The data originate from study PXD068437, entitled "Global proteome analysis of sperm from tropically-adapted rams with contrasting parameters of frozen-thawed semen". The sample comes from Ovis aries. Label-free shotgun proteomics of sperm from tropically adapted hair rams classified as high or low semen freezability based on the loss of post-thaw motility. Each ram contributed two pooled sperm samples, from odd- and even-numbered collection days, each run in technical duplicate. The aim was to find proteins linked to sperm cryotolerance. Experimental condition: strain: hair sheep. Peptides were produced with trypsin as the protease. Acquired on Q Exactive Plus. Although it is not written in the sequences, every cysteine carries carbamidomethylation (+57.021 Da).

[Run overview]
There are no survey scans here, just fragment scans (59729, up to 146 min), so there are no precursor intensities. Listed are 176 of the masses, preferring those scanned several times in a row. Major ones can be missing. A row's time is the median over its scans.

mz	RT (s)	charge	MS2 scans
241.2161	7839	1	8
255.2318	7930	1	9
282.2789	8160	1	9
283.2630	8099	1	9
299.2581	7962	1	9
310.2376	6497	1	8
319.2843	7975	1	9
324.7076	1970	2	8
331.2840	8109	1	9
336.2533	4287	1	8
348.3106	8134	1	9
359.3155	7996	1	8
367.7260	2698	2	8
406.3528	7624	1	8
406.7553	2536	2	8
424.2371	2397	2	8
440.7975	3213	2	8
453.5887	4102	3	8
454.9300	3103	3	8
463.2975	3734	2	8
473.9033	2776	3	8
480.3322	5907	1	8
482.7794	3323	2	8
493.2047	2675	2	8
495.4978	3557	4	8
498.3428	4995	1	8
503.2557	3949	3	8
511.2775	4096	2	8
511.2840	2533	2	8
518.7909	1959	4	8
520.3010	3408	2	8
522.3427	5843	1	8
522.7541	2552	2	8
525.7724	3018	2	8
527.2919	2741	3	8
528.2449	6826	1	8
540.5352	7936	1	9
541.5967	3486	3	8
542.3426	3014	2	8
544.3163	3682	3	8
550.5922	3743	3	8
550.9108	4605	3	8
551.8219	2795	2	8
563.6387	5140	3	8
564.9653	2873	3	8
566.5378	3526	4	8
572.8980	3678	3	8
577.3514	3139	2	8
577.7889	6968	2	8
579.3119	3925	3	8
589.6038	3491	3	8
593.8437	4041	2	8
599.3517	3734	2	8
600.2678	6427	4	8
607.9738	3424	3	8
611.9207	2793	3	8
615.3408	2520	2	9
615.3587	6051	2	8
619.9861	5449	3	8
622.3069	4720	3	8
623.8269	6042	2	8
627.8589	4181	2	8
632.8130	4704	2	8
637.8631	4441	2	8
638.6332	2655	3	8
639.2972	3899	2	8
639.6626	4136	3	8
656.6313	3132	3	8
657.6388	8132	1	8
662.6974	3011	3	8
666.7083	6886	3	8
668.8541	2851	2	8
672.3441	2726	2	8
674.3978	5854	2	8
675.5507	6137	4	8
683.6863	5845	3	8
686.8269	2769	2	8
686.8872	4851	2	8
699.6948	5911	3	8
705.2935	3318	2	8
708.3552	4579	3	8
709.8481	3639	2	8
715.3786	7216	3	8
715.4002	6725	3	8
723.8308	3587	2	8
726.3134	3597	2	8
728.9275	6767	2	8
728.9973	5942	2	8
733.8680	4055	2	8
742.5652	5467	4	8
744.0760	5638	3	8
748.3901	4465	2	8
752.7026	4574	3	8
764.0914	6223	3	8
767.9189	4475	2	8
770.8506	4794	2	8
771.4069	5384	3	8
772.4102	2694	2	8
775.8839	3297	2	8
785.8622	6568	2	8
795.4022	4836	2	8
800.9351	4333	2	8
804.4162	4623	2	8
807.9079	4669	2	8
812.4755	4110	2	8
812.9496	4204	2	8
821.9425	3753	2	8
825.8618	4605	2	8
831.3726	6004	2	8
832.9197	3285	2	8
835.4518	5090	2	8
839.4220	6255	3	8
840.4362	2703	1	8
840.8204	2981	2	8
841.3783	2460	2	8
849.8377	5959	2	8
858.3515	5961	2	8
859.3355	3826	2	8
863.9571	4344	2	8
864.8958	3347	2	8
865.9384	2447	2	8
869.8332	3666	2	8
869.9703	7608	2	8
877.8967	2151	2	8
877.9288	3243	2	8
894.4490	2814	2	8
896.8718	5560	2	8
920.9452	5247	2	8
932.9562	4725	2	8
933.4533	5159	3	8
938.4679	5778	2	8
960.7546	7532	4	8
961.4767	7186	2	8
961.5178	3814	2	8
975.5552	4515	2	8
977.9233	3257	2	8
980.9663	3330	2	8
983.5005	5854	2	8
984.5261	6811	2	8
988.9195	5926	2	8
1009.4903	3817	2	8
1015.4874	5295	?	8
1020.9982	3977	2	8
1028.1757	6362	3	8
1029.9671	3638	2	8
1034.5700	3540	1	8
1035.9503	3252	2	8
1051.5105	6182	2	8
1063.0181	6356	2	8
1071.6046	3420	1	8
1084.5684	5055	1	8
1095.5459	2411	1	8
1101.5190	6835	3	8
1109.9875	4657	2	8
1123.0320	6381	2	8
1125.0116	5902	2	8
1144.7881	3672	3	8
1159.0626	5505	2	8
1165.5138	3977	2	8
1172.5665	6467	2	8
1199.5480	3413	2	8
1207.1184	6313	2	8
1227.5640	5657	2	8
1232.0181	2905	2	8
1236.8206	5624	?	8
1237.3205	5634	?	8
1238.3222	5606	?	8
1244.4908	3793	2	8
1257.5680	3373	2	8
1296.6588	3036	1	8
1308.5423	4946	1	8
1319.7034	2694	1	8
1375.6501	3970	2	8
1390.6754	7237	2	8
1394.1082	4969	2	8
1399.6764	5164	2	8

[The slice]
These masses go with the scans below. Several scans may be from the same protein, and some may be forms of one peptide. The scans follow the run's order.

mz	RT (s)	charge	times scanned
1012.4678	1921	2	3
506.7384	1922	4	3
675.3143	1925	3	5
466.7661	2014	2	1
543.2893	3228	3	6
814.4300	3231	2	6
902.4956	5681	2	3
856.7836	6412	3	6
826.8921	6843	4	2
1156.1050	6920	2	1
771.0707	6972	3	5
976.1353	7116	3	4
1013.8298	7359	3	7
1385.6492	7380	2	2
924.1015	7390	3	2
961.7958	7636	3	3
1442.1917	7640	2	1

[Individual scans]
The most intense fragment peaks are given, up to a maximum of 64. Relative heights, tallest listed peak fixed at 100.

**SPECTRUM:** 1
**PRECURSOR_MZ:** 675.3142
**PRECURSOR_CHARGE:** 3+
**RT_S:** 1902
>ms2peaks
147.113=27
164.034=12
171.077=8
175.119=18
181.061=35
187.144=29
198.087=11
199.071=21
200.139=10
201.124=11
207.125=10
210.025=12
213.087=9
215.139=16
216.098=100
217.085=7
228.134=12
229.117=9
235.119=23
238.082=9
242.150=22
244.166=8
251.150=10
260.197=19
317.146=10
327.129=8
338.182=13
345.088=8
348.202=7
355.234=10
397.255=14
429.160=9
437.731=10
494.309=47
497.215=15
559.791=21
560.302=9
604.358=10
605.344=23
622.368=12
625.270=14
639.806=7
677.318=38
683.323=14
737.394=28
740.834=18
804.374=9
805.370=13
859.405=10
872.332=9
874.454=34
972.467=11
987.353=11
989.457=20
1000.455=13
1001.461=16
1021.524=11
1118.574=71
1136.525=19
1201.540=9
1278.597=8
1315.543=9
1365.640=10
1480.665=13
Best candidate: SQTNLDSCPFHDQPHLK 0.99
From: Uncharacterized protein (JEQ12_004284, A0A6P9FQW5)
Annotation: y1+ at 147.113, y2+ at 260.197, y3+ at 397.255, y4+ at 494.309, y5+ at 622.368, y6+ at 737.394, y7+ at 874.454, y7++ at 437.731, y8+ at 1021.524, y9+ at 1118.574, y9++ at 559.791, y10+ at 1278.597, y10++ at 639.806, y11+ at 1365.640, y11++ at 683.323, y12+ at 1480.665, y12++ at 740.834, b2+ at 216.098, b3+ at 317.146, y5-NH3+ at 605.344, b2-H2O+ at 198.087, b2-NH3+ at 199.071, NL-CO internal at 200.139, LD-CO internal at 201.124, PH-CO internal at 207.125, NL internal at 228.134, LD internal at 229.117, PH internal at 235.119, HL internal at 251.150, PHL internal at 348.202, PFHD internal at 497.215, PFHDQ internal at 625.270

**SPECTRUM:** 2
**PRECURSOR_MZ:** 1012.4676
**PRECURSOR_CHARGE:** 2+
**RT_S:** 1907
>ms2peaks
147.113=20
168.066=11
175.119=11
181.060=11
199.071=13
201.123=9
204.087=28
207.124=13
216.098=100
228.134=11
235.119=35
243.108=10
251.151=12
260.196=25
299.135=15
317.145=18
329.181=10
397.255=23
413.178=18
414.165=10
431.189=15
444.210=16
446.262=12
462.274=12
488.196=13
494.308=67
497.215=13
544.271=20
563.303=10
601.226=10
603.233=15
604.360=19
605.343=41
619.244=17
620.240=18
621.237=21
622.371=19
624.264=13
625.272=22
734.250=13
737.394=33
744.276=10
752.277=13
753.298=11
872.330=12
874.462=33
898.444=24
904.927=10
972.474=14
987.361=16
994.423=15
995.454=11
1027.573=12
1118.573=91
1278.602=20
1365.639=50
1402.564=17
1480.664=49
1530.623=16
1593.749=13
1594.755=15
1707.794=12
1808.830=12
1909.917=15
Same neutral mass as scan 1, at another charge and at about the same time. Recurring here: scan 1's y4+, y5+, y6+, y7+, y9+, y10+, y11+ and y12+.
Best candidate: SQTNLDSCPFHDQPHLK 0.99
From: Uncharacterized protein (JEQ12_004284, A0A6P9FQW5)
Annotation: y1+ at 147.113, y2+ at 260.196, y3+ at 397.255, y4+ at 494.308, y5+ at 622.371, y6+ at 737.394, y7+ at 874.462, y9+ at 1118.573, y10+ at 1278.602, y11+ at 1365.639, y12+ at 1480.664, y13+ at 1593.749, y14+ at 1707.794, y15+ at 1808.830, y15++ at 904.927, b2+ at 216.098, b3+ at 317.145, b4+ at 431.189, b5+ at 544.271, b12+ at 1402.564, b13+ at 1530.623, y5-NH3+ at 605.343, b2-NH3+ at 199.071, b3-H2O+ at 299.135, b4-H2O+ at 413.178, b4-NH3+ at 414.165, PH-CO internal at 207.124, NL internal at 228.134, PH internal at 235.119, HL internal at 251.151, TNL internal at 329.181, TNLD internal at 444.210, PFHD internal at 497.215, PFHDQ internal at 625.272, y13+ 13C at 1594.755

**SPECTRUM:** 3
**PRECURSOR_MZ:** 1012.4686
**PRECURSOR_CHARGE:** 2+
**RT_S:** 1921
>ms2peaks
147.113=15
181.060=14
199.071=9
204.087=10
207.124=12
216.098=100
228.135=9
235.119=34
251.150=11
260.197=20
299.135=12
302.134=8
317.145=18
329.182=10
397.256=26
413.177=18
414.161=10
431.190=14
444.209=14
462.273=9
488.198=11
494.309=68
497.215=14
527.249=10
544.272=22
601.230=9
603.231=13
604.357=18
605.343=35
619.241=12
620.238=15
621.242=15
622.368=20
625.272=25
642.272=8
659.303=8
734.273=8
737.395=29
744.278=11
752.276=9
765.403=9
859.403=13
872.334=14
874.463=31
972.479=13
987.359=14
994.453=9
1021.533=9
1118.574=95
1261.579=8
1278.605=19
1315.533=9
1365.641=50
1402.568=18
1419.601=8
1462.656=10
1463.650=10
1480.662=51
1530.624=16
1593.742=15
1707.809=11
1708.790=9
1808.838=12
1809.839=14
Same neutral mass as scan 1, at another charge and at about the same time. Shared peaks include scan 1's y3+, y4+, y5+, y6+, y9+, y10+, y11+ and y12+.
Best candidate: SQTNLDSCPFHDQPHLK 0.99
From: Uncharacterized protein (JEQ12_004284, A0A6P9FQW5)
Annotation: y1+ at 147.113, y2+ at 260.197, y3+ at 397.256, y4+ at 494.309, y5+ at 622.368, y6+ at 737.395, y9+ at 1118.574, y10+ at 1278.605, y11+ at 1365.641, y12+ at 1480.662, y13+ at 1593.742, y15+ at 1808.838, b2+ at 216.098, b3+ at 317.145, b4+ at 431.190, b5+ at 544.272, b6+ at 659.303, b12+ at 1402.568, b13+ at 1530.624, y5-NH3+ at 605.343, y10-NH3+ at 1261.579, y12-H2O+ at 1462.656, y12-NH3+ at 1463.650, b2-NH3+ at 199.071, b3-H2O+ at 299.135, b4-H2O+ at 413.177, b4-NH3+ at 414.161, b5-NH3+ at 527.249, b6-NH3+ at 642.272, PH-CO internal at 207.124, NL internal at 228.135, PH internal at 235.119, HL internal at 251.150, TNL internal at 329.182, TNLD internal at 444.209, PFHD internal at 497.215, PFHDQ internal at 625.272, y15+ 13C at 1809.839

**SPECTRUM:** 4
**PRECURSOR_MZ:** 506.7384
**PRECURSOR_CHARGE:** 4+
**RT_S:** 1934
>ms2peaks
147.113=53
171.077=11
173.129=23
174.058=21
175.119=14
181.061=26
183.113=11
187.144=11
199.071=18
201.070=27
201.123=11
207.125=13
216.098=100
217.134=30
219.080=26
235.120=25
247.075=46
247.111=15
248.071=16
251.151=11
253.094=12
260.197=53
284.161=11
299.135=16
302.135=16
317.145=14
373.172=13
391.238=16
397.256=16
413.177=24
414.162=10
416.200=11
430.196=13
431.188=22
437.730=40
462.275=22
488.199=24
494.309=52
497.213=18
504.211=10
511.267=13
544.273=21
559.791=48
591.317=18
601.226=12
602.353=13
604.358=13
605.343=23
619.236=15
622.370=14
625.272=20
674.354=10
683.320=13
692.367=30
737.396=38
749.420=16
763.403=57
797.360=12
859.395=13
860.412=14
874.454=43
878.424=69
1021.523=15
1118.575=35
The same neutral mass as scan 3, in a different charge state and at about the same time. Shared peaks include scan 3's b5+, y1+, y2+, y3+, y4+, y5+, y6+ and y9+.
Best candidate: SQTNLDSCPFHDQPHLK 0.99
From: Uncharacterized protein (JEQ12_004284, A0A6P9FQW5)
Annotation: y1+ at 147.113, y2+ at 260.197, y3+ at 397.256, y4+ at 494.309, y5+ at 622.370, y6+ at 737.396, y7+ at 874.454, y7++ at 437.730, y8+ at 1021.523, y8++ at 511.267, y9+ at 1118.575, y9++ at 559.791, y11++ at 683.320, b2+ at 216.098, b3+ at 317.145, b4+ at 431.188, b5+ at 544.273, y5-NH3+ at 605.343, b2-NH3+ at 199.071, b3-H2O+ at 299.135, b4-H2O+ at 413.177, b4-NH3+ at 414.162, PH-CO internal at 207.125, PH internal at 235.120, SC internal at 248.071, HL internal at 251.151, HD internal at 253.094, NLDS internal at 430.196, PFHD internal at 497.213, PFHDQ internal at 625.272
Further peaks fit a co-eluting peptide: MDATEAMIK, charge 2, m/z 505.24; its peaks: b2+ at 247.075, y3+ at 391.238, y4+ at 462.275, y5+ at 591.317, b6+ at 619.236, y6+ at 692.367, y7+ at 763.403, y8+ at 878.424

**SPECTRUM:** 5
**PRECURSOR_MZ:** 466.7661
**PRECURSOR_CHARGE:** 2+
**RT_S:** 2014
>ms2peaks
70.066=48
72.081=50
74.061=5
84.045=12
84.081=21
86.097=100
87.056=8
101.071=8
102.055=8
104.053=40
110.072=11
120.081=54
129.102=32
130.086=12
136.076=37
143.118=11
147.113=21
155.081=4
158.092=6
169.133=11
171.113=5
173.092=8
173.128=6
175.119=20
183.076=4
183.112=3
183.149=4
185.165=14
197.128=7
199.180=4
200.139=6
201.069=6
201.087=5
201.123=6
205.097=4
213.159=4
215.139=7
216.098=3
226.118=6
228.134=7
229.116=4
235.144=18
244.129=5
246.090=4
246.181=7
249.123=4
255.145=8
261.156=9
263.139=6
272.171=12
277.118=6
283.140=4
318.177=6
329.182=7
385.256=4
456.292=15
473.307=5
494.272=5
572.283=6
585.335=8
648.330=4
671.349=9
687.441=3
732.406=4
Best candidate: MNTINLVK 0.45; else other 0.55
From: Uncharacterized protein (JEQ12_004284, A0A6P9FQW5), if the peptide is right
Annotation: y1+ at 147.113, y2+ at 246.181, y4+ at 473.307, y6+ at 687.441, b2+ at 246.090, y1-H2O+ at 129.102, y1-NH3+ at 130.086, NTI internal at 329.182, Imm-V at 72.081, Imm-T at 74.061, Imm-K-NH3 at 84.081, Imm-L/I at 86.097, Imm-N at 87.056, Imm-M at 104.053

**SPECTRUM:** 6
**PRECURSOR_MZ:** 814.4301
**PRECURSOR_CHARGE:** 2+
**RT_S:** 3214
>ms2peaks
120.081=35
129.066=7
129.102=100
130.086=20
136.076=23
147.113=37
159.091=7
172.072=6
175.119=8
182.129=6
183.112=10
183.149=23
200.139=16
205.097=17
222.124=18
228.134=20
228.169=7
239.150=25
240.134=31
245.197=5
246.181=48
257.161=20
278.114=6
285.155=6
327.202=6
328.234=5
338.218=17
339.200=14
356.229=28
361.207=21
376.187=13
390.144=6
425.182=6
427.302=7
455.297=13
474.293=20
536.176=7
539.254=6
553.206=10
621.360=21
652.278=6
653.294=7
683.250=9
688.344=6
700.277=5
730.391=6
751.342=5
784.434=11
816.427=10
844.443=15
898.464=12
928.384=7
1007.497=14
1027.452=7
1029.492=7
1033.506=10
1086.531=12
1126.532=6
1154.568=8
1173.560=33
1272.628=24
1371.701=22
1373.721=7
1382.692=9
Best candidate: KQVVSGMNYFLDVK 0.99
From: Uncharacterized protein (JEQ12_004284, A0A6P9FQW5)
Annotation: y1+ at 147.113, y2+ at 246.181, y3+ at 361.207, y4+ at 474.293, y5+ at 621.360, y7+ at 898.464, y9+ at 1086.531, y10+ at 1173.560, y11+ at 1272.628, y12+ at 1371.701, b2+ at 257.161, b3+ at 356.229, b4+ at 455.297, b7+ at 730.391, b9+ at 1007.497, b10+ at 1154.568, y1-H2O+ at 129.102, y1-NH3+ at 130.086, y2-H2O+ at 228.169, b2-H2O+ at 239.150, b2-NH3+ at 240.134, b3-H2O+ at 338.218, b3-NH3+ at 339.200, a3+ at 328.234, a4+ at 427.302, QV-CO internal at 200.139, QV internal at 228.134, NY internal at 278.114, QVV internal at 327.202, FLD internal at 376.187, SGMN internal at 390.144, NYF internal at 425.182, YFLD internal at 539.254, Imm-F at 120.081, Imm-Y at 136.076

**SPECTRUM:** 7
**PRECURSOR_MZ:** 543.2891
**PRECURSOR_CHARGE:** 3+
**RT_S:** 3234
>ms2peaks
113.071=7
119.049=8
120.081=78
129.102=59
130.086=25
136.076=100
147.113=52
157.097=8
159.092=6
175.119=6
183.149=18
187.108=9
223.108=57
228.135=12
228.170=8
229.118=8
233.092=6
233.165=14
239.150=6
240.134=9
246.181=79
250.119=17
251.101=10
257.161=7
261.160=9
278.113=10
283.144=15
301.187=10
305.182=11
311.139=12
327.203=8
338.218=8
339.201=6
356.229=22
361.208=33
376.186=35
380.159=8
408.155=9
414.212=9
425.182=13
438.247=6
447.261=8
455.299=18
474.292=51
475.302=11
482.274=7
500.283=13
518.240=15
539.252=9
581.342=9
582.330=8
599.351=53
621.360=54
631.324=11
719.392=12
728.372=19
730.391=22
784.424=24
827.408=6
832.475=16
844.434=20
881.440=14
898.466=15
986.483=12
Same neutral mass as scan 6, in a different charge state and at about the same time. Shared peaks include that scan's b4+, b7+, y1+, y2+, y3+, y4+, y5+ and y7+.
Best candidate: KQVVSGMNYFLDVK 0.99
From: Uncharacterized protein (JEQ12_004284, A0A6P9FQW5)
Annotation: y1+ at 147.113, y2+ at 246.181, y3+ at 361.208, y4+ at 474.292, y5+ at 621.360, y6+ at 784.424, y7+ at 898.466, b2+ at 257.161, b3+ at 356.229, b4+ at 455.299, b6+ at 599.351, b7+ at 730.391, b8+ at 844.434, y1-H2O+ at 129.102, y1-NH3+ at 130.086, y2-H2O+ at 228.170, y7-NH3+ at 881.440, b2-H2O+ at 239.150, b2-NH3+ at 240.134, b2-H2O++ at 120.081, b3-H2O+ at 338.218, b3-NH3+ at 339.201, b6-H2O+ at 581.342, b6-NH3+ at 582.330, b8-NH3+ at 827.408, b8-NH3++ at 414.212, VS internal at 187.108, QV internal at 228.135, LD internal at 229.118, FL-CO internal at 233.165, NY-CO internal at 250.119, FL internal at 261.160, NY internal at 278.113, YF-CO internal at 283.144, YF internal at 311.139, QVV internal at 327.203, FLD internal at 376.186, NYF internal at 425.182, YFLD internal at 539.252, Imm-Y at 136.076

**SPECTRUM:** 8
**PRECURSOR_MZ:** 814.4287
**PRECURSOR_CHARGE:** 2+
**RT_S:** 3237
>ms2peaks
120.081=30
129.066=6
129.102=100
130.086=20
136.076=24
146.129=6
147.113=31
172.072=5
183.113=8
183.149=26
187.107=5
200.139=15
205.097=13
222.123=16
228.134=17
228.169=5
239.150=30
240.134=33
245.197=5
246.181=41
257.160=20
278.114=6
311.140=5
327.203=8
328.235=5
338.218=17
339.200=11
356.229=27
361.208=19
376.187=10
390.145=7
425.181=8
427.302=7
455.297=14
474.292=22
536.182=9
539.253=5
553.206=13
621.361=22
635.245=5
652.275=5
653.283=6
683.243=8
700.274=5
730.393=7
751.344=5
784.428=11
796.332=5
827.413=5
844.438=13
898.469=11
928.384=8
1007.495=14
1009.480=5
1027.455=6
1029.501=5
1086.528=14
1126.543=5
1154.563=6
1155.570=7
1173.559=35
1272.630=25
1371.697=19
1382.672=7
The same neutral mass as scan 7, in a different charge state and at about the same time. Recurring here: scan 7's b8+, y1+, y2+, y3+, y4+, y5+, y6+ and y7+.
Best candidate: KQVVSGMNYFLDVK 0.99
From: Uncharacterized protein (JEQ12_004284, A0A6P9FQW5)
Annotation: y1+ at 147.113, y2+ at 246.181, y3+ at 361.208, y4+ at 474.292, y5+ at 621.361, y6+ at 784.428, y7+ at 898.469, y8+ at 1029.501, y9+ at 1086.528, y10+ at 1173.559, y11+ at 1272.630, y12+ at 1371.697, b2+ at 257.160, b3+ at 356.229, b4+ at 455.297, b7+ at 730.393, b8+ at 844.438, b9+ at 1007.495, b10+ at 1154.563, b12+ at 1382.672, y1-H2O+ at 129.102, y1-NH3+ at 130.086, y2-H2O+ at 228.169, b2-H2O+ at 239.150, b2-NH3+ at 240.134, b3-H2O+ at 338.218, b3-NH3+ at 339.200, b8-NH3+ at 827.413, a3+ at 328.235, a4+ at 427.302, VS internal at 187.107, QV-CO internal at 200.139, QV internal at 228.134, NY internal at 278.114, YF internal at 311.140, QVV internal at 327.203, FLD internal at 376.187, SGMN internal at 390.145, NYF internal at 425.181, YFLD internal at 539.253, Imm-F at 120.081, Imm-Y at 136.076, b10+ 13C at 1155.570

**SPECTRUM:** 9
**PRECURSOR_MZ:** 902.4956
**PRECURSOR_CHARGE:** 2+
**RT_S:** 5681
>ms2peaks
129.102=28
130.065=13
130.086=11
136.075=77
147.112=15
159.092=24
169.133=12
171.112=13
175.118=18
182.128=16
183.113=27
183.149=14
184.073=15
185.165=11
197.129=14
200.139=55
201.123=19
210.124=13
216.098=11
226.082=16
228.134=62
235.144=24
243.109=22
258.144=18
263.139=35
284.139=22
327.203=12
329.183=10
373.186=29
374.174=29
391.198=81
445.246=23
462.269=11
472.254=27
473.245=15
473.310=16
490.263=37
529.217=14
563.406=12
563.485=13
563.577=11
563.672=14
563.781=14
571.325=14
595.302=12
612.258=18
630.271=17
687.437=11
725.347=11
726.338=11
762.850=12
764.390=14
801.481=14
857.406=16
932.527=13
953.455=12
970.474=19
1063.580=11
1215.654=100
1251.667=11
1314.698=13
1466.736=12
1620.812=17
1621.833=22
Best candidate: QVYVVPWMNTINLVK 0.99
From: Uncharacterized protein (JEQ12_004284, A0A6P9FQW5)
Annotation: y1+ at 147.112, y4+ at 473.310, y6+ at 687.437, y7+ at 801.481, y8+ at 932.527, y10+ at 1215.654, b2+ at 228.134, b3+ at 391.198, b4+ at 490.263, y1-H2O+ at 129.102, y1-NH3+ at 130.086, b2-H2O+ at 210.124, b3-H2O+ at 373.186, b3-NH3+ at 374.174, b4-H2O+ at 472.254, b4-NH3+ at 473.245, b5-H2O+ at 571.325, a2+ at 200.139, a4+ at 462.269, VP-CO internal at 169.133, VP internal at 197.129, NT internal at 216.098, VY-CO internal at 235.144, VY internal at 263.139, PW internal at 284.139, NLV internal at 327.203, NTI internal at 329.183, PWMNT internal at 630.271, Imm-Y at 136.075, Imm-W at 159.092

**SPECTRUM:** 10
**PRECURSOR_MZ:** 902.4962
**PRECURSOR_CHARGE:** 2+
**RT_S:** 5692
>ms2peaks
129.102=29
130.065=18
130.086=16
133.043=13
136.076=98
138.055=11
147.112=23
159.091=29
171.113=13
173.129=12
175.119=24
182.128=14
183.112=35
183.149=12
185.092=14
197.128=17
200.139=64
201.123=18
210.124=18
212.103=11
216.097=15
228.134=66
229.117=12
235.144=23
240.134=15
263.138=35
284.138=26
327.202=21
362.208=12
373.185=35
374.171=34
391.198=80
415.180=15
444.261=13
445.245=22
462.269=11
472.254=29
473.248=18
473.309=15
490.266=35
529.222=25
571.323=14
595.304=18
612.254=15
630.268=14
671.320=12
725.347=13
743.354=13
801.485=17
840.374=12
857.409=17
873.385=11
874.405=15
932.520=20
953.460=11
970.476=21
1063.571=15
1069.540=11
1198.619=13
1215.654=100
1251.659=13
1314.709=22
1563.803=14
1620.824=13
The same precursor as scan 9 and at about the same time. Shared peaks include scan 9's b2+, b3+, b4+, y1+, y4+, y7+, y8+ and y10+.
Best candidate: QVYVVPWMNTINLVK 0.99
From: Uncharacterized protein (JEQ12_004284, A0A6P9FQW5)
Annotation: y1+ at 147.112, y4+ at 473.309, y7+ at 801.485, y8+ at 932.520, y10+ at 1215.654, y11+ at 1314.709, b2+ at 228.134, b3+ at 391.198, b4+ at 490.266, y1-H2O+ at 129.102, y1-NH3+ at 130.086, y10-NH3+ at 1198.619, b2-H2O+ at 210.124, b3-H2O+ at 373.185, b3-NH3+ at 374.171, b4-H2O+ at 472.254, b5-H2O+ at 571.323, a2+ at 200.139, a4+ at 462.269, VP internal at 197.128, NT internal at 216.097, VY-CO internal at 235.144, VY internal at 263.138, PW internal at 284.138, NLV internal at 327.202, VYV internal at 362.208, PWM internal at 415.180, PWMN internal at 529.222, PWMNT internal at 630.268, PWMNTI internal at 743.354, Imm-Y at 136.076, Imm-W at 159.091

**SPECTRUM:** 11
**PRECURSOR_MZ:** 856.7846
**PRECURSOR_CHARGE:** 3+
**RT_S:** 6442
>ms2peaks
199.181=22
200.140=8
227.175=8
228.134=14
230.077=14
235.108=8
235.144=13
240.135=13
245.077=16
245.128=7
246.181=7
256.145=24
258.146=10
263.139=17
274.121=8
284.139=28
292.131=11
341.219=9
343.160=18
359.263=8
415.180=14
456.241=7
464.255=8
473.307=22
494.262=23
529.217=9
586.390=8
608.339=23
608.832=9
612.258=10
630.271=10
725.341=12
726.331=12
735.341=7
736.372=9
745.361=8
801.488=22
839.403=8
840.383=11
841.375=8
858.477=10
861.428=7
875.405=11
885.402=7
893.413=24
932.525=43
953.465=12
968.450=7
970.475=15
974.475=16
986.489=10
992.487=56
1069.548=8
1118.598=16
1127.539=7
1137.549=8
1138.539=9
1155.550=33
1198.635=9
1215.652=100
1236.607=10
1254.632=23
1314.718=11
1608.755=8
Relative to scan 10, the neutral mass is about 764.35 Da heavier. The peaks in common include scan 10's y4+, y7+, y8+, y10+ and y11+. Shifted by that mass: that scan's b2+ to 992.487 (b8+ here), b3+ to 1155.550 (b9+ here), b4+ to 1254.632 (b10+ here).
Best candidate: EKLCSFQVYVVPWMNTINLVK 0.99
From: Uncharacterized protein (JEQ12_004284, A0A6P9FQW5)
Annotation: y2+ at 246.181, y3+ at 359.263, y4+ at 473.307, y5+ at 586.390, y7+ at 801.488, y8+ at 932.525, y9+ at 1118.598, y10+ at 1215.652, y10++ at 608.339, y11+ at 1314.718, b2+ at 258.146, b7+ at 893.413, b8+ at 992.487, b9+ at 1155.550, b10+ at 1254.632, y10-NH3+ at 1198.635, b2-H2O+ at 240.135, b7-H2O+ at 875.405, b8-H2O+ at 974.475, b9-H2O+ at 1137.549, b9-NH3+ at 1138.539, b10-H2O+ at 1236.607, QV-CO internal at 200.140, QV internal at 228.134, SF internal at 235.108, VY-CO internal at 235.144, PW-CO internal at 256.145, VY internal at 263.139, LC internal at 274.121, PW internal at 284.139, INL internal at 341.219, PWM internal at 415.180, PWMNT internal at 630.271

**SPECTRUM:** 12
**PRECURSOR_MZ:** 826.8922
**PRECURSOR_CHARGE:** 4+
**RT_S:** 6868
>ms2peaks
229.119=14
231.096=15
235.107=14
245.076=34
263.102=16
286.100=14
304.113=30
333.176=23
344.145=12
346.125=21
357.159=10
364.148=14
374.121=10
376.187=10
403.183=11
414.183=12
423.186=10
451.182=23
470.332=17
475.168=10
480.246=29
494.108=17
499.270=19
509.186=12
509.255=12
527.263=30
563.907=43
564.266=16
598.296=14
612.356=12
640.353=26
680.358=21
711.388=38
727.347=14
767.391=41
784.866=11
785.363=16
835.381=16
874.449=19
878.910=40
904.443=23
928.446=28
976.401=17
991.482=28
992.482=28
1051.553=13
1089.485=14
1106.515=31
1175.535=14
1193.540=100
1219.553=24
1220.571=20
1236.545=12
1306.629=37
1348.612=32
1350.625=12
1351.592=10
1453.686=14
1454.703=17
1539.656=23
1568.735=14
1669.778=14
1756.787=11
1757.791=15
Best candidate: no peptide assigned
Several fragments fit a peptide of similar m/z: GPMAGILAYTEDEVVSTDFLSDSHSSIFDAK, charge 4, m/z 826.39; its peaks: y3+ at 333.176, b4+ at 357.159, b5+ at 414.183, y4+ at 480.246, b6+ at 527.263, b7+ at 640.353, y6+ at 680.358, b8+ at 711.388, y7+ at 767.391, b9+ at 874.449, y9+ at 991.482, y10+ at 1106.515, y11+ at 1193.540, y12+ at 1306.629, b13+ at 1348.612, y15+ at 1669.778

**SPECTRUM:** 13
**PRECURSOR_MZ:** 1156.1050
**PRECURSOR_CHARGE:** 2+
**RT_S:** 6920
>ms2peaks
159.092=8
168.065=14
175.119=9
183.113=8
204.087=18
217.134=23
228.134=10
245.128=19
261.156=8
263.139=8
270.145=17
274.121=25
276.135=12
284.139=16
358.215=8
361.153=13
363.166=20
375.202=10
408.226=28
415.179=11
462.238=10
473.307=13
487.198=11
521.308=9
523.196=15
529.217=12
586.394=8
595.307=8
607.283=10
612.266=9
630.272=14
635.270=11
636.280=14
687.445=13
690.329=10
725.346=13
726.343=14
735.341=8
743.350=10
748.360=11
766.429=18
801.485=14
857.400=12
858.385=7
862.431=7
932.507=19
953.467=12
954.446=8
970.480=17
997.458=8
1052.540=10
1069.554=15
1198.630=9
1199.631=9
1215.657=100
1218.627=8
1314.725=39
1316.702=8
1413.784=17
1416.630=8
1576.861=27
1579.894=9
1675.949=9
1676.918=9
Compared with scan 11, this peptide measures about 257.14 Da lighter. The peaks in common include scan 11's y4+, y5+, y7+, y8+, y10+ and y11+. Shifted by that mass: scan 11's b7+ to 636.280 (b5+ here), b8+ to 735.341 (b6+ here).
Best candidate: LCSFQVYVVPWMNTINLVK 0.99
From: Uncharacterized protein (JEQ12_004284, A0A6P9FQW5)
Annotation: y4+ at 473.307, y5+ at 586.394, y6+ at 687.445, y7+ at 801.485, y8+ at 932.507, y10+ at 1215.657, y11+ at 1314.725, y12+ at 1413.784, y13+ at 1576.861, y14+ at 1675.949, b2+ at 274.121, b3+ at 361.153, b5+ at 636.280, b6+ at 735.341, y10-NH3+ at 1198.630, SFQ internal at 363.166, FQV internal at 375.202, PWM internal at 415.179, SFQV internal at 462.238, CSFQ internal at 523.196, PWMNT internal at 630.272, PWMNTI internal at 743.350, Imm-W at 159.092, y10-NH3+ 13C at 1199.631

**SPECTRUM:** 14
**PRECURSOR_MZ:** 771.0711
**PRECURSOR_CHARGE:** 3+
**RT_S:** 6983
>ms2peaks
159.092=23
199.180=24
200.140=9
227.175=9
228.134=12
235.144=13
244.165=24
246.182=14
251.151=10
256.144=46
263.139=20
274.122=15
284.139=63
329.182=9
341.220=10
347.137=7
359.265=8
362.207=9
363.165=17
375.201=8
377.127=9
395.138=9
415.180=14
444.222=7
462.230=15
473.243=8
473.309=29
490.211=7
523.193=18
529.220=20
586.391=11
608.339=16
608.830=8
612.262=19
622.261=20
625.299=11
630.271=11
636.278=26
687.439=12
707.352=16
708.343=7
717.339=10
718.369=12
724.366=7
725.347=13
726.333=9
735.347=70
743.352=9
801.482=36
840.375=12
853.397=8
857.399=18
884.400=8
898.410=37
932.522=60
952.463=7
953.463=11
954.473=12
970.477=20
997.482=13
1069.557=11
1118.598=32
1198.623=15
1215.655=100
The same neutral mass as scan 13, in a different charge state. Recurring here: scan 13's b5+, b6+, y4+, y5+, y6+, y7+, y8+ and y10+.
Best candidate: LCSFQVYVVPWMNTINLVK 0.99
From: Uncharacterized protein (JEQ12_004284, A0A6P9FQW5)
Annotation: y2+ at 246.182, y3+ at 359.265, y4+ at 473.309, y5+ at 586.391, y6+ at 687.439, y7+ at 801.482, y8+ at 932.522, y9+ at 1118.598, y10+ at 1215.655, b2+ at 274.122, b5+ at 636.278, b6+ at 735.347, b7+ at 898.410, b8+ at 997.482, y10-NH3+ at 1198.623, b4-H2O+ at 490.211, b6-H2O+ at 717.339, a6+ at 707.352, QV-CO internal at 200.140, QV internal at 228.134, VY-CO internal at 235.144, PW-CO internal at 256.144, VY internal at 263.139, PW internal at 284.139, NTI internal at 329.182, INL internal at 341.220, MNT internal at 347.137, VYV internal at 362.207, SFQ internal at 363.165, FQV internal at 375.201, CSF-H2O internal at 377.127, CSF internal at 395.138, PWM internal at 415.180, CSFQ internal at 523.193, PWMN internal at 529.220, PWMNT internal at 630.271, PWMNTI internal at 743.352, Imm-W at 159.092

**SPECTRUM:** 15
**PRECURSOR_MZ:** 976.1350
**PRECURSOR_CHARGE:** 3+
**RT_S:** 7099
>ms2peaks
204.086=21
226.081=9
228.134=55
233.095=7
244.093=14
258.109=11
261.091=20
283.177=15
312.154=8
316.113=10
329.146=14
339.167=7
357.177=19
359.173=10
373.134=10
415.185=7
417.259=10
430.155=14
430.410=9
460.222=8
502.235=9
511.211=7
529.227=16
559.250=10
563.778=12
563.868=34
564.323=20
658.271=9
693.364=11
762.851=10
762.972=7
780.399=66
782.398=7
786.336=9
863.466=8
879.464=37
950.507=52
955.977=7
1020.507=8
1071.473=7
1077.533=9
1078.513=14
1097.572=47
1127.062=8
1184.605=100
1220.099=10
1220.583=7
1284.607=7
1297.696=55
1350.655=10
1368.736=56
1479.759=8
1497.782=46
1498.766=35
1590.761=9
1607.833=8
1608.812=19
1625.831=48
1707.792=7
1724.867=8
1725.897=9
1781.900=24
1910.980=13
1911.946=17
Best candidate: GGLMEADVNEEGVQEALSFAVSEFNKR 0.99
From: Uncharacterized protein (JEQ12_004284, A0A6P9FQW5)
Annotation: y3+ at 417.259, y4+ at 564.323, y5+ at 693.364, y6+ at 780.399, y7+ at 879.464, y8+ at 950.507, y9+ at 1097.572, y10+ at 1184.605, y11+ at 1297.696, y12+ at 1368.736, y13+ at 1497.782, y14+ at 1625.831, y15+ at 1724.867, y16+ at 1781.900, y17+ at 1910.980, y17++ at 955.977, y18++ at 1020.507, y19++ at 1077.533, y20++ at 1127.062, y22++ at 1220.099, y23++ at 1284.607, b3+ at 228.134, b4+ at 359.173, b6+ at 559.250, y13-H2O+ at 1479.759, y14-H2O+ at 1607.833, y14-NH3+ at 1608.812, NE-H2O internal at 226.081, ME-CO internal at 233.095, NE internal at 244.093, QE internal at 258.109, ME internal at 261.091, EAD internal at 316.113, DVN internal at 329.146, VQE-H2O internal at 339.167, VQE internal at 357.177, NEE internal at 373.134, EADV internal at 415.185, NEEG internal at 430.155

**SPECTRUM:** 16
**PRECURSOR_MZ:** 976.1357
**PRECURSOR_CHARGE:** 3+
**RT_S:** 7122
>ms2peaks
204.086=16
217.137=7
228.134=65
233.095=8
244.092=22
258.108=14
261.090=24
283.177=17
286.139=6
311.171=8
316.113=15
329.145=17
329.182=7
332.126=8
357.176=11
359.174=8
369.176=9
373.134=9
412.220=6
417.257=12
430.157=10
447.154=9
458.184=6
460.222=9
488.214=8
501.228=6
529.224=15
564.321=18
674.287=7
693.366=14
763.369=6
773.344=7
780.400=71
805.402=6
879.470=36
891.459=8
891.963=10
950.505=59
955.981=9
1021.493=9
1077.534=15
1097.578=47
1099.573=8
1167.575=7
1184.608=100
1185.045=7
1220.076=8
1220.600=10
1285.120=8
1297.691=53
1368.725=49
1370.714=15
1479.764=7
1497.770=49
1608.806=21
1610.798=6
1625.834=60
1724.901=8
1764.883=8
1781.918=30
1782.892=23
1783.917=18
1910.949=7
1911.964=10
The same precursor as scan 15 and at about the same time. Recurring here: that scan's y13+, y14+, y15+, y16+, y17+, y17++, y19++ and y22++.
Best candidate: GGLMEADVNEEGVQEALSFAVSEFNKR 0.99
From: Uncharacterized protein (JEQ12_004284, A0A6P9FQW5)
Annotation: y3+ at 417.257, y4+ at 564.321, y5+ at 693.366, y6+ at 780.400, y7+ at 879.470, y8+ at 950.505, y9+ at 1097.578, y10+ at 1184.608, y11+ at 1297.691, y12+ at 1368.725, y13+ at 1497.770, y14+ at 1625.834, y15+ at 1724.901, y16+ at 1781.918, y16++ at 891.459, y17+ at 1910.949, y17++ at 955.981, y19++ at 1077.534, y22++ at 1220.076, b3+ at 228.134, b4+ at 359.174, b5+ at 488.214, b7+ at 674.287, b8+ at 773.344, y6-NH3+ at 763.369, y10-NH3+ at 1167.575, y13-H2O+ at 1479.764, y14-NH3+ at 1608.806, y16-NH3+ at 1764.883, a5+ at 460.222, ME-CO internal at 233.095, NE internal at 244.092, QE internal at 258.108, ME internal at 261.090, ADV internal at 286.139, EAD internal at 316.113, DVN internal at 329.145, MEA internal at 332.126, VQE internal at 357.176, NEE internal at 373.134, NEEG internal at 430.157, MEAD internal at 447.154, y16++ 13C at 891.963, y17+ 13C at 1911.964

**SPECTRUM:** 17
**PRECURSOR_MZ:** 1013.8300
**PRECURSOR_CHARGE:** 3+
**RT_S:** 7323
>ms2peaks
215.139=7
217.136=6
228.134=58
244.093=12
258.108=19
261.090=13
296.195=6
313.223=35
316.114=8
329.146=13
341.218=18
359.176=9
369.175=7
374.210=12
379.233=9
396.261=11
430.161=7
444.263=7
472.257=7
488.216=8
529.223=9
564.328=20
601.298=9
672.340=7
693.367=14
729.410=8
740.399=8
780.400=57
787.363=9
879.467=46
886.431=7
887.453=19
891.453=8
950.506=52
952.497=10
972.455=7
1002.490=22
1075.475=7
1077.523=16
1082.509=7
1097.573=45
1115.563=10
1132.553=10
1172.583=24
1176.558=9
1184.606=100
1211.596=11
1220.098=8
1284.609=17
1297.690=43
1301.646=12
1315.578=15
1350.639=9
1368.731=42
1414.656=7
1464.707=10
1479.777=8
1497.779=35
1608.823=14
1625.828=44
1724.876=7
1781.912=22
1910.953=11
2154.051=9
Compared with scan 16, the neutral mass is about 113.08 Da heavier. Shared peaks include that scan's y13+, y14+, y15+, y16+, y16++, y17+, y19++ and y22++. Moved by the same mass: that scan's b3+ to 341.218 (b4+ here), b4+ to 472.257 (b5+ here), b5+ to 601.298 (b6+ here), b7+ to 787.363 (b8+ here), b8+ to 886.431 (b9+ here).
Best candidate: LGGLMEADVNEEGVQEALSFAVSEFNKR 0.99
From: Uncharacterized protein (JEQ12_004284, A0A6P9FQW5)
Annotation: y4+ at 564.328, y5+ at 693.367, y6+ at 780.400, y7+ at 879.467, y8+ at 950.506, y9+ at 1097.573, y10+ at 1184.606, y11+ at 1297.690, y12+ at 1368.731, y13+ at 1497.779, y14+ at 1625.828, y15+ at 1724.876, y16+ at 1781.912, y16++ at 891.453, y17+ at 1910.953, y19+ at 2154.051, y19++ at 1077.523, y22++ at 1220.098, y23++ at 1284.609, b3+ at 228.134, b4+ at 341.218, b5+ at 472.257, b6+ at 601.298, b7+ at 672.340, b8+ at 787.363, b9+ at 886.431, b13+ at 1315.578, b14+ at 1414.656, y13-H2O+ at 1479.777, y14-NH3+ at 1608.823, y22-NH3++ at 1211.596, a4+ at 313.223, a5+ at 444.263, NE internal at 244.093, QE internal at 258.108, ME internal at 261.090, EAD internal at 316.114, DVN internal at 329.146, GGLM internal at 359.176

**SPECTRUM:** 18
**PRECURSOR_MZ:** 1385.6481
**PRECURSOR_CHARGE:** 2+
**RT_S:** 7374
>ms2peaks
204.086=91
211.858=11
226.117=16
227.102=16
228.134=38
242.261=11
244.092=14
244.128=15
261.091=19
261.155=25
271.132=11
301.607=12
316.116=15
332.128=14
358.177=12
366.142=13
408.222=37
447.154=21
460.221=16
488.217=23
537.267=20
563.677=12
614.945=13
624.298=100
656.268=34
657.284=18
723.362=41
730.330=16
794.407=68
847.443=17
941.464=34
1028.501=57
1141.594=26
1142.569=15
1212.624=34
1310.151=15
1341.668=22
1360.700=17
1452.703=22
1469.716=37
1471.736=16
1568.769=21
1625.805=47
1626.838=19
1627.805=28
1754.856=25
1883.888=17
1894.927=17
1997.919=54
Compared with scan 15, this peptide measures about 156.10 Da lighter. Shared peaks include scan 15's b3+. Shifted by that mass: scan 15's y3+ to 261.155 (y2+ here), y4+ to 408.222 (y3+ here), y5+ to 537.267 (y4+ here), y6+ to 624.298 (y5+ here), y7+ to 723.362 (y6+ here).
Best candidate: GGLMEADVNEEGVQEALSFAVSEFNK 0.99
From: Uncharacterized protein (JEQ12_004284, A0A6P9FQW5)
Annotation: y2+ at 261.155, y3+ at 408.222, y4+ at 537.267, y5+ at 624.298, y6+ at 723.362, y7+ at 794.407, y8+ at 941.464, y9+ at 1028.501, y10+ at 1141.594, y11+ at 1212.624, y12+ at 1341.668, y13+ at 1469.716, y14+ at 1568.769, y15+ at 1625.805, y16+ at 1754.856, y17+ at 1883.888, y18+ at 1997.919, b3+ at 228.134, b5+ at 488.217, y2-NH3+ at 244.128, y13-NH3+ at 1452.703, b7-H2O+ at 656.268, a5+ at 460.221, NE internal at 244.092, ME internal at 261.091, EAD internal at 316.116, MEA internal at 332.128, MEAD internal at 447.154

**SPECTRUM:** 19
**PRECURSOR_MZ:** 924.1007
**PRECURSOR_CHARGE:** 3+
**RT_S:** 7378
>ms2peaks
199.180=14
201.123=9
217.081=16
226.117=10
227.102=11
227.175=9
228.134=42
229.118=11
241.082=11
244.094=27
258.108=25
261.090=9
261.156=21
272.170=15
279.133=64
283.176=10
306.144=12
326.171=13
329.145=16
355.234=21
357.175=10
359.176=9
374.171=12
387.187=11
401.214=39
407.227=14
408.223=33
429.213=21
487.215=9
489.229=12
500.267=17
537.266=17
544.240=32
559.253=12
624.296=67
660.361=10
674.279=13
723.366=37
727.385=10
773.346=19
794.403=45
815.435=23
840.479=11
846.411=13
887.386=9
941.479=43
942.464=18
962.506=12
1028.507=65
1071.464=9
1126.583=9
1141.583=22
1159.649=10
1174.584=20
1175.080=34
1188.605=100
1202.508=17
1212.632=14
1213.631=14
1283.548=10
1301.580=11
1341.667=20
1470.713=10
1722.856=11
The same neutral mass as scan 18, at another charge and at about the same time. Recurring here: that scan's y5+, y6+, y7+, y8+, y9+, y10+, y11+ and y12+.
Best candidate: GGLMEADVNEEGVQEALSFAVSEFNK 0.99
From: Uncharacterized protein (JEQ12_004284, A0A6P9FQW5)
Annotation: y2+ at 261.156, y3+ at 408.223, y4+ at 537.266, y5+ at 624.296, y6+ at 723.366, y7+ at 794.403, y8+ at 941.479, y9+ at 1028.507, y10+ at 1141.583, y11+ at 1212.632, y12+ at 1341.667, y17++ at 942.464, b3+ at 228.134, b4+ at 359.176, b6+ at 559.253, b7+ at 674.279, b8+ at 773.346, b9+ at 887.386, b12+ at 1202.508, b13+ at 1301.580, b13-H2O+ at 1283.548, LS internal at 201.123, SE internal at 217.081, NE internal at 244.094, QE internal at 258.108, ME internal at 261.090, SFA internal at 306.144, DVN internal at 329.145, VQE internal at 357.175, LME internal at 374.171, AVSE internal at 387.187, y11+ 13C at 1213.631

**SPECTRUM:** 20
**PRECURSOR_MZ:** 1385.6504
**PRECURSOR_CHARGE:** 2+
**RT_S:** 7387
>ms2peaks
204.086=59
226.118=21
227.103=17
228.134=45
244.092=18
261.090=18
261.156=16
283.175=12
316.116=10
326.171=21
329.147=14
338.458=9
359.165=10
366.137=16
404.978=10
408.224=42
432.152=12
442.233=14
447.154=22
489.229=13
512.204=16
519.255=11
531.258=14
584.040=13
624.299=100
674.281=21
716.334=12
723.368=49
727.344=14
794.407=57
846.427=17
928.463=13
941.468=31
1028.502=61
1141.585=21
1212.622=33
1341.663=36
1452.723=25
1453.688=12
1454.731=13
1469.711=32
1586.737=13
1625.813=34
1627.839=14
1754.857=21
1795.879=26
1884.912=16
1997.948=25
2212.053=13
The same precursor as scan 18 and at about the same time. Shared peaks include scan 18's y9+, y10+, y11+, y12+, y13+, y15+, y16+ and y18+.
Best candidate: GGLMEADVNEEGVQEALSFAVSEFNK 0.99
From: Uncharacterized protein (JEQ12_004284, A0A6P9FQW5)
Annotation: y2+ at 261.156, y3+ at 408.224, y5+ at 624.299, y6+ at 723.368, y7+ at 794.407, y8+ at 941.468, y9+ at 1028.502, y10+ at 1141.585, y11+ at 1212.622, y12+ at 1341.663, y13+ at 1469.711, y15+ at 1625.813, y16+ at 1754.857, y18+ at 1997.948, y20+ at 2212.053, b3+ at 228.134, b7+ at 674.281, y4-H2O+ at 519.255, NE internal at 244.092, ME internal at 261.090, EAD internal at 316.116, DVN internal at 329.147, MEAD internal at 447.154

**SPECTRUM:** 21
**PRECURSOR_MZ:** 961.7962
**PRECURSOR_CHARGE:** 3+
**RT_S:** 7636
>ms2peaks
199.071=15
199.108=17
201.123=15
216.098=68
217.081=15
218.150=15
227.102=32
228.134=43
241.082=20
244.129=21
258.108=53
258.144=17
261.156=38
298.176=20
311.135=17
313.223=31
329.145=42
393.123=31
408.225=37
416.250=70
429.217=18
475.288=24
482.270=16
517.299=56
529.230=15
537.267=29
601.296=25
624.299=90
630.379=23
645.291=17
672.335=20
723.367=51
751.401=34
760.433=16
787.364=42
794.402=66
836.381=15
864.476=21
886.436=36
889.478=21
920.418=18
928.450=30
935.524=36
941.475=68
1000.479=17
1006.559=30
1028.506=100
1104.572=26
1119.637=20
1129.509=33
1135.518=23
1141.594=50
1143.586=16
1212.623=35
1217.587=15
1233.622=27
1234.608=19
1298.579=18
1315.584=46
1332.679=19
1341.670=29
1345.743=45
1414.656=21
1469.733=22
Against scan 20, the neutral mass is about 113.08 Da heavier. Shared peaks include scan 20's y6+, y7+, y8+, y9+, y10+, y11+, y12+ and y13+. Moved by the same mass: scan 20's b7+ to 787.364 (b8+ here).
Best candidate: LGGLMEADVNEEGVQEALSFAVSEFNK 0.99
From: Uncharacterized protein (JEQ12_004284, A0A6P9FQW5)
Annotation: y2+ at 261.156, y3+ at 408.225, y4+ at 537.267, y5+ at 624.299, y6+ at 723.367, y7+ at 794.402, y8+ at 941.475, y9+ at 1028.506, y10+ at 1141.594, y11+ at 1212.623, y12+ at 1341.670, y13+ at 1469.733, b3+ at 228.134, b6+ at 601.296, b7+ at 672.335, b8+ at 787.364, b9+ at 886.436, b10+ at 1000.479, b11+ at 1129.509, b13+ at 1315.584, b14+ at 1414.656, y2-NH3+ at 244.129, SE-H2O internal at 199.071, LS internal at 201.123, SE internal at 217.081, QE internal at 258.108, AVS internal at 258.144, DVN internal at 329.145

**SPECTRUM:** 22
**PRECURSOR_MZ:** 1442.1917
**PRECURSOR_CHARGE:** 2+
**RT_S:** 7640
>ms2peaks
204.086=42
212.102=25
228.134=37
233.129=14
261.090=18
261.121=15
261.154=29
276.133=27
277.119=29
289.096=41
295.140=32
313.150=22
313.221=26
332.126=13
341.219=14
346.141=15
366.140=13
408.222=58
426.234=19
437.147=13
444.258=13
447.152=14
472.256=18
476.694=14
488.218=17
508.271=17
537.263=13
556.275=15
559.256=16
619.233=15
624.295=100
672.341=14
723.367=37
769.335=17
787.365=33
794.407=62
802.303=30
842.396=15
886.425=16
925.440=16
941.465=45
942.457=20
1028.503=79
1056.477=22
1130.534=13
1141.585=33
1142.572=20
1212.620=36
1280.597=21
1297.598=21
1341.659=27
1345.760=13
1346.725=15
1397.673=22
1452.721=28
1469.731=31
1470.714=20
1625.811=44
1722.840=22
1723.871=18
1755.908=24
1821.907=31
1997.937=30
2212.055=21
The same neutral mass as scan 21, at another charge and at about the same time. Shared peaks include scan 21's y6+, y7+, y8+, y9+, y10+, y11+, y12+ and y13+.
Best candidate: LGGLMEADVNEEGVQEALSFAVSEFNK 0.99
From: Uncharacterized protein (JEQ12_004284, A0A6P9FQW5)
Annotation: y2+ at 261.154, y3+ at 408.222, y4+ at 537.263, y5+ at 624.295, y6+ at 723.367, y7+ at 794.407, y8+ at 941.465, y9+ at 1028.503, y10+ at 1141.585, y11+ at 1212.620, y12+ at 1341.659, y13+ at 1469.731, y15+ at 1625.811, y17++ at 942.457, y18+ at 1997.937, y20+ at 2212.055, b3+ at 228.134, b4+ at 341.219, b5+ at 472.256, b7+ at 672.341, b8+ at 787.365, b9+ at 886.425, y13-NH3+ at 1452.721, a4+ at 313.221, ME internal at 261.090, EF internal at 277.119, MEA internal at 332.126, MEAD internal at 447.152

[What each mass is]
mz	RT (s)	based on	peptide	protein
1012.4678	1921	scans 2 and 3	SQTNLDSCPFHDQPHLK	Uncharacterized protein (A0A6P9FQW5)
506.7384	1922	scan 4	SQTNLDSCPFHDQPHLK	Uncharacterized protein (A0A6P9FQW5)
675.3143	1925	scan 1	SQTNLDSCPFHDQPHLK	Uncharacterized protein (A0A6P9FQW5)
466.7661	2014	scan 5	MNTINLVK (only a guess)	Uncharacterized protein (A0A6P9FQW5), if the peptide is right
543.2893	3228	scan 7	KQVVSGMNYFLDVK	Uncharacterized protein (A0A6P9FQW5)
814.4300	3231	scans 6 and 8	KQVVSGMNYFLDVK	Uncharacterized protein (A0A6P9FQW5)
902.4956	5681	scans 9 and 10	QVYVVPWMNTINLVK	Uncharacterized protein (A0A6P9FQW5)
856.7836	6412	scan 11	EKLCSFQVYVVPWMNTINLVK	Uncharacterized protein (A0A6P9FQW5)
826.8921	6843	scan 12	unlabelled	-
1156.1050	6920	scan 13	LCSFQVYVVPWMNTINLVK	Uncharacterized protein (A0A6P9FQW5)
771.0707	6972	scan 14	LCSFQVYVVPWMNTINLVK	Uncharacterized protein (A0A6P9FQW5)
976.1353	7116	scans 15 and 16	GGLMEADVNEEGVQEALSFAVSEFNKR	Uncharacterized protein (A0A6P9FQW5)
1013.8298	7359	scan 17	LGGLMEADVNEEGVQEALSFAVSEFNKR	Uncharacterized protein (A0A6P9FQW5)
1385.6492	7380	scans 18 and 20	GGLMEADVNEEGVQEALSFAVSEFNK	Uncharacterized protein (A0A6P9FQW5)
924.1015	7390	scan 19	GGLMEADVNEEGVQEALSFAVSEFNK	Uncharacterized protein (A0A6P9FQW5)
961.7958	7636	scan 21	LGGLMEADVNEEGVQEALSFAVSEFNK	Uncharacterized protein (A0A6P9FQW5)
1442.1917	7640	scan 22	LGGLMEADVNEEGVQEALSFAVSEFNK	Uncharacterized protein (A0A6P9FQW5)

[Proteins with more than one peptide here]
- Scans 1, 2, 3, 4, 6, 7, 8, 9, 10, 11, 13, 14, 15, 16, 17, 18, 19, 20, 21 and 22: 9 peptides of Uncharacterized protein (JEQ12_004284, A0A6P9FQW5). These scans cover residues 37-64, 81-94, 103-119 and 121-141 of its 146 residues. Scan 5 may belong here too.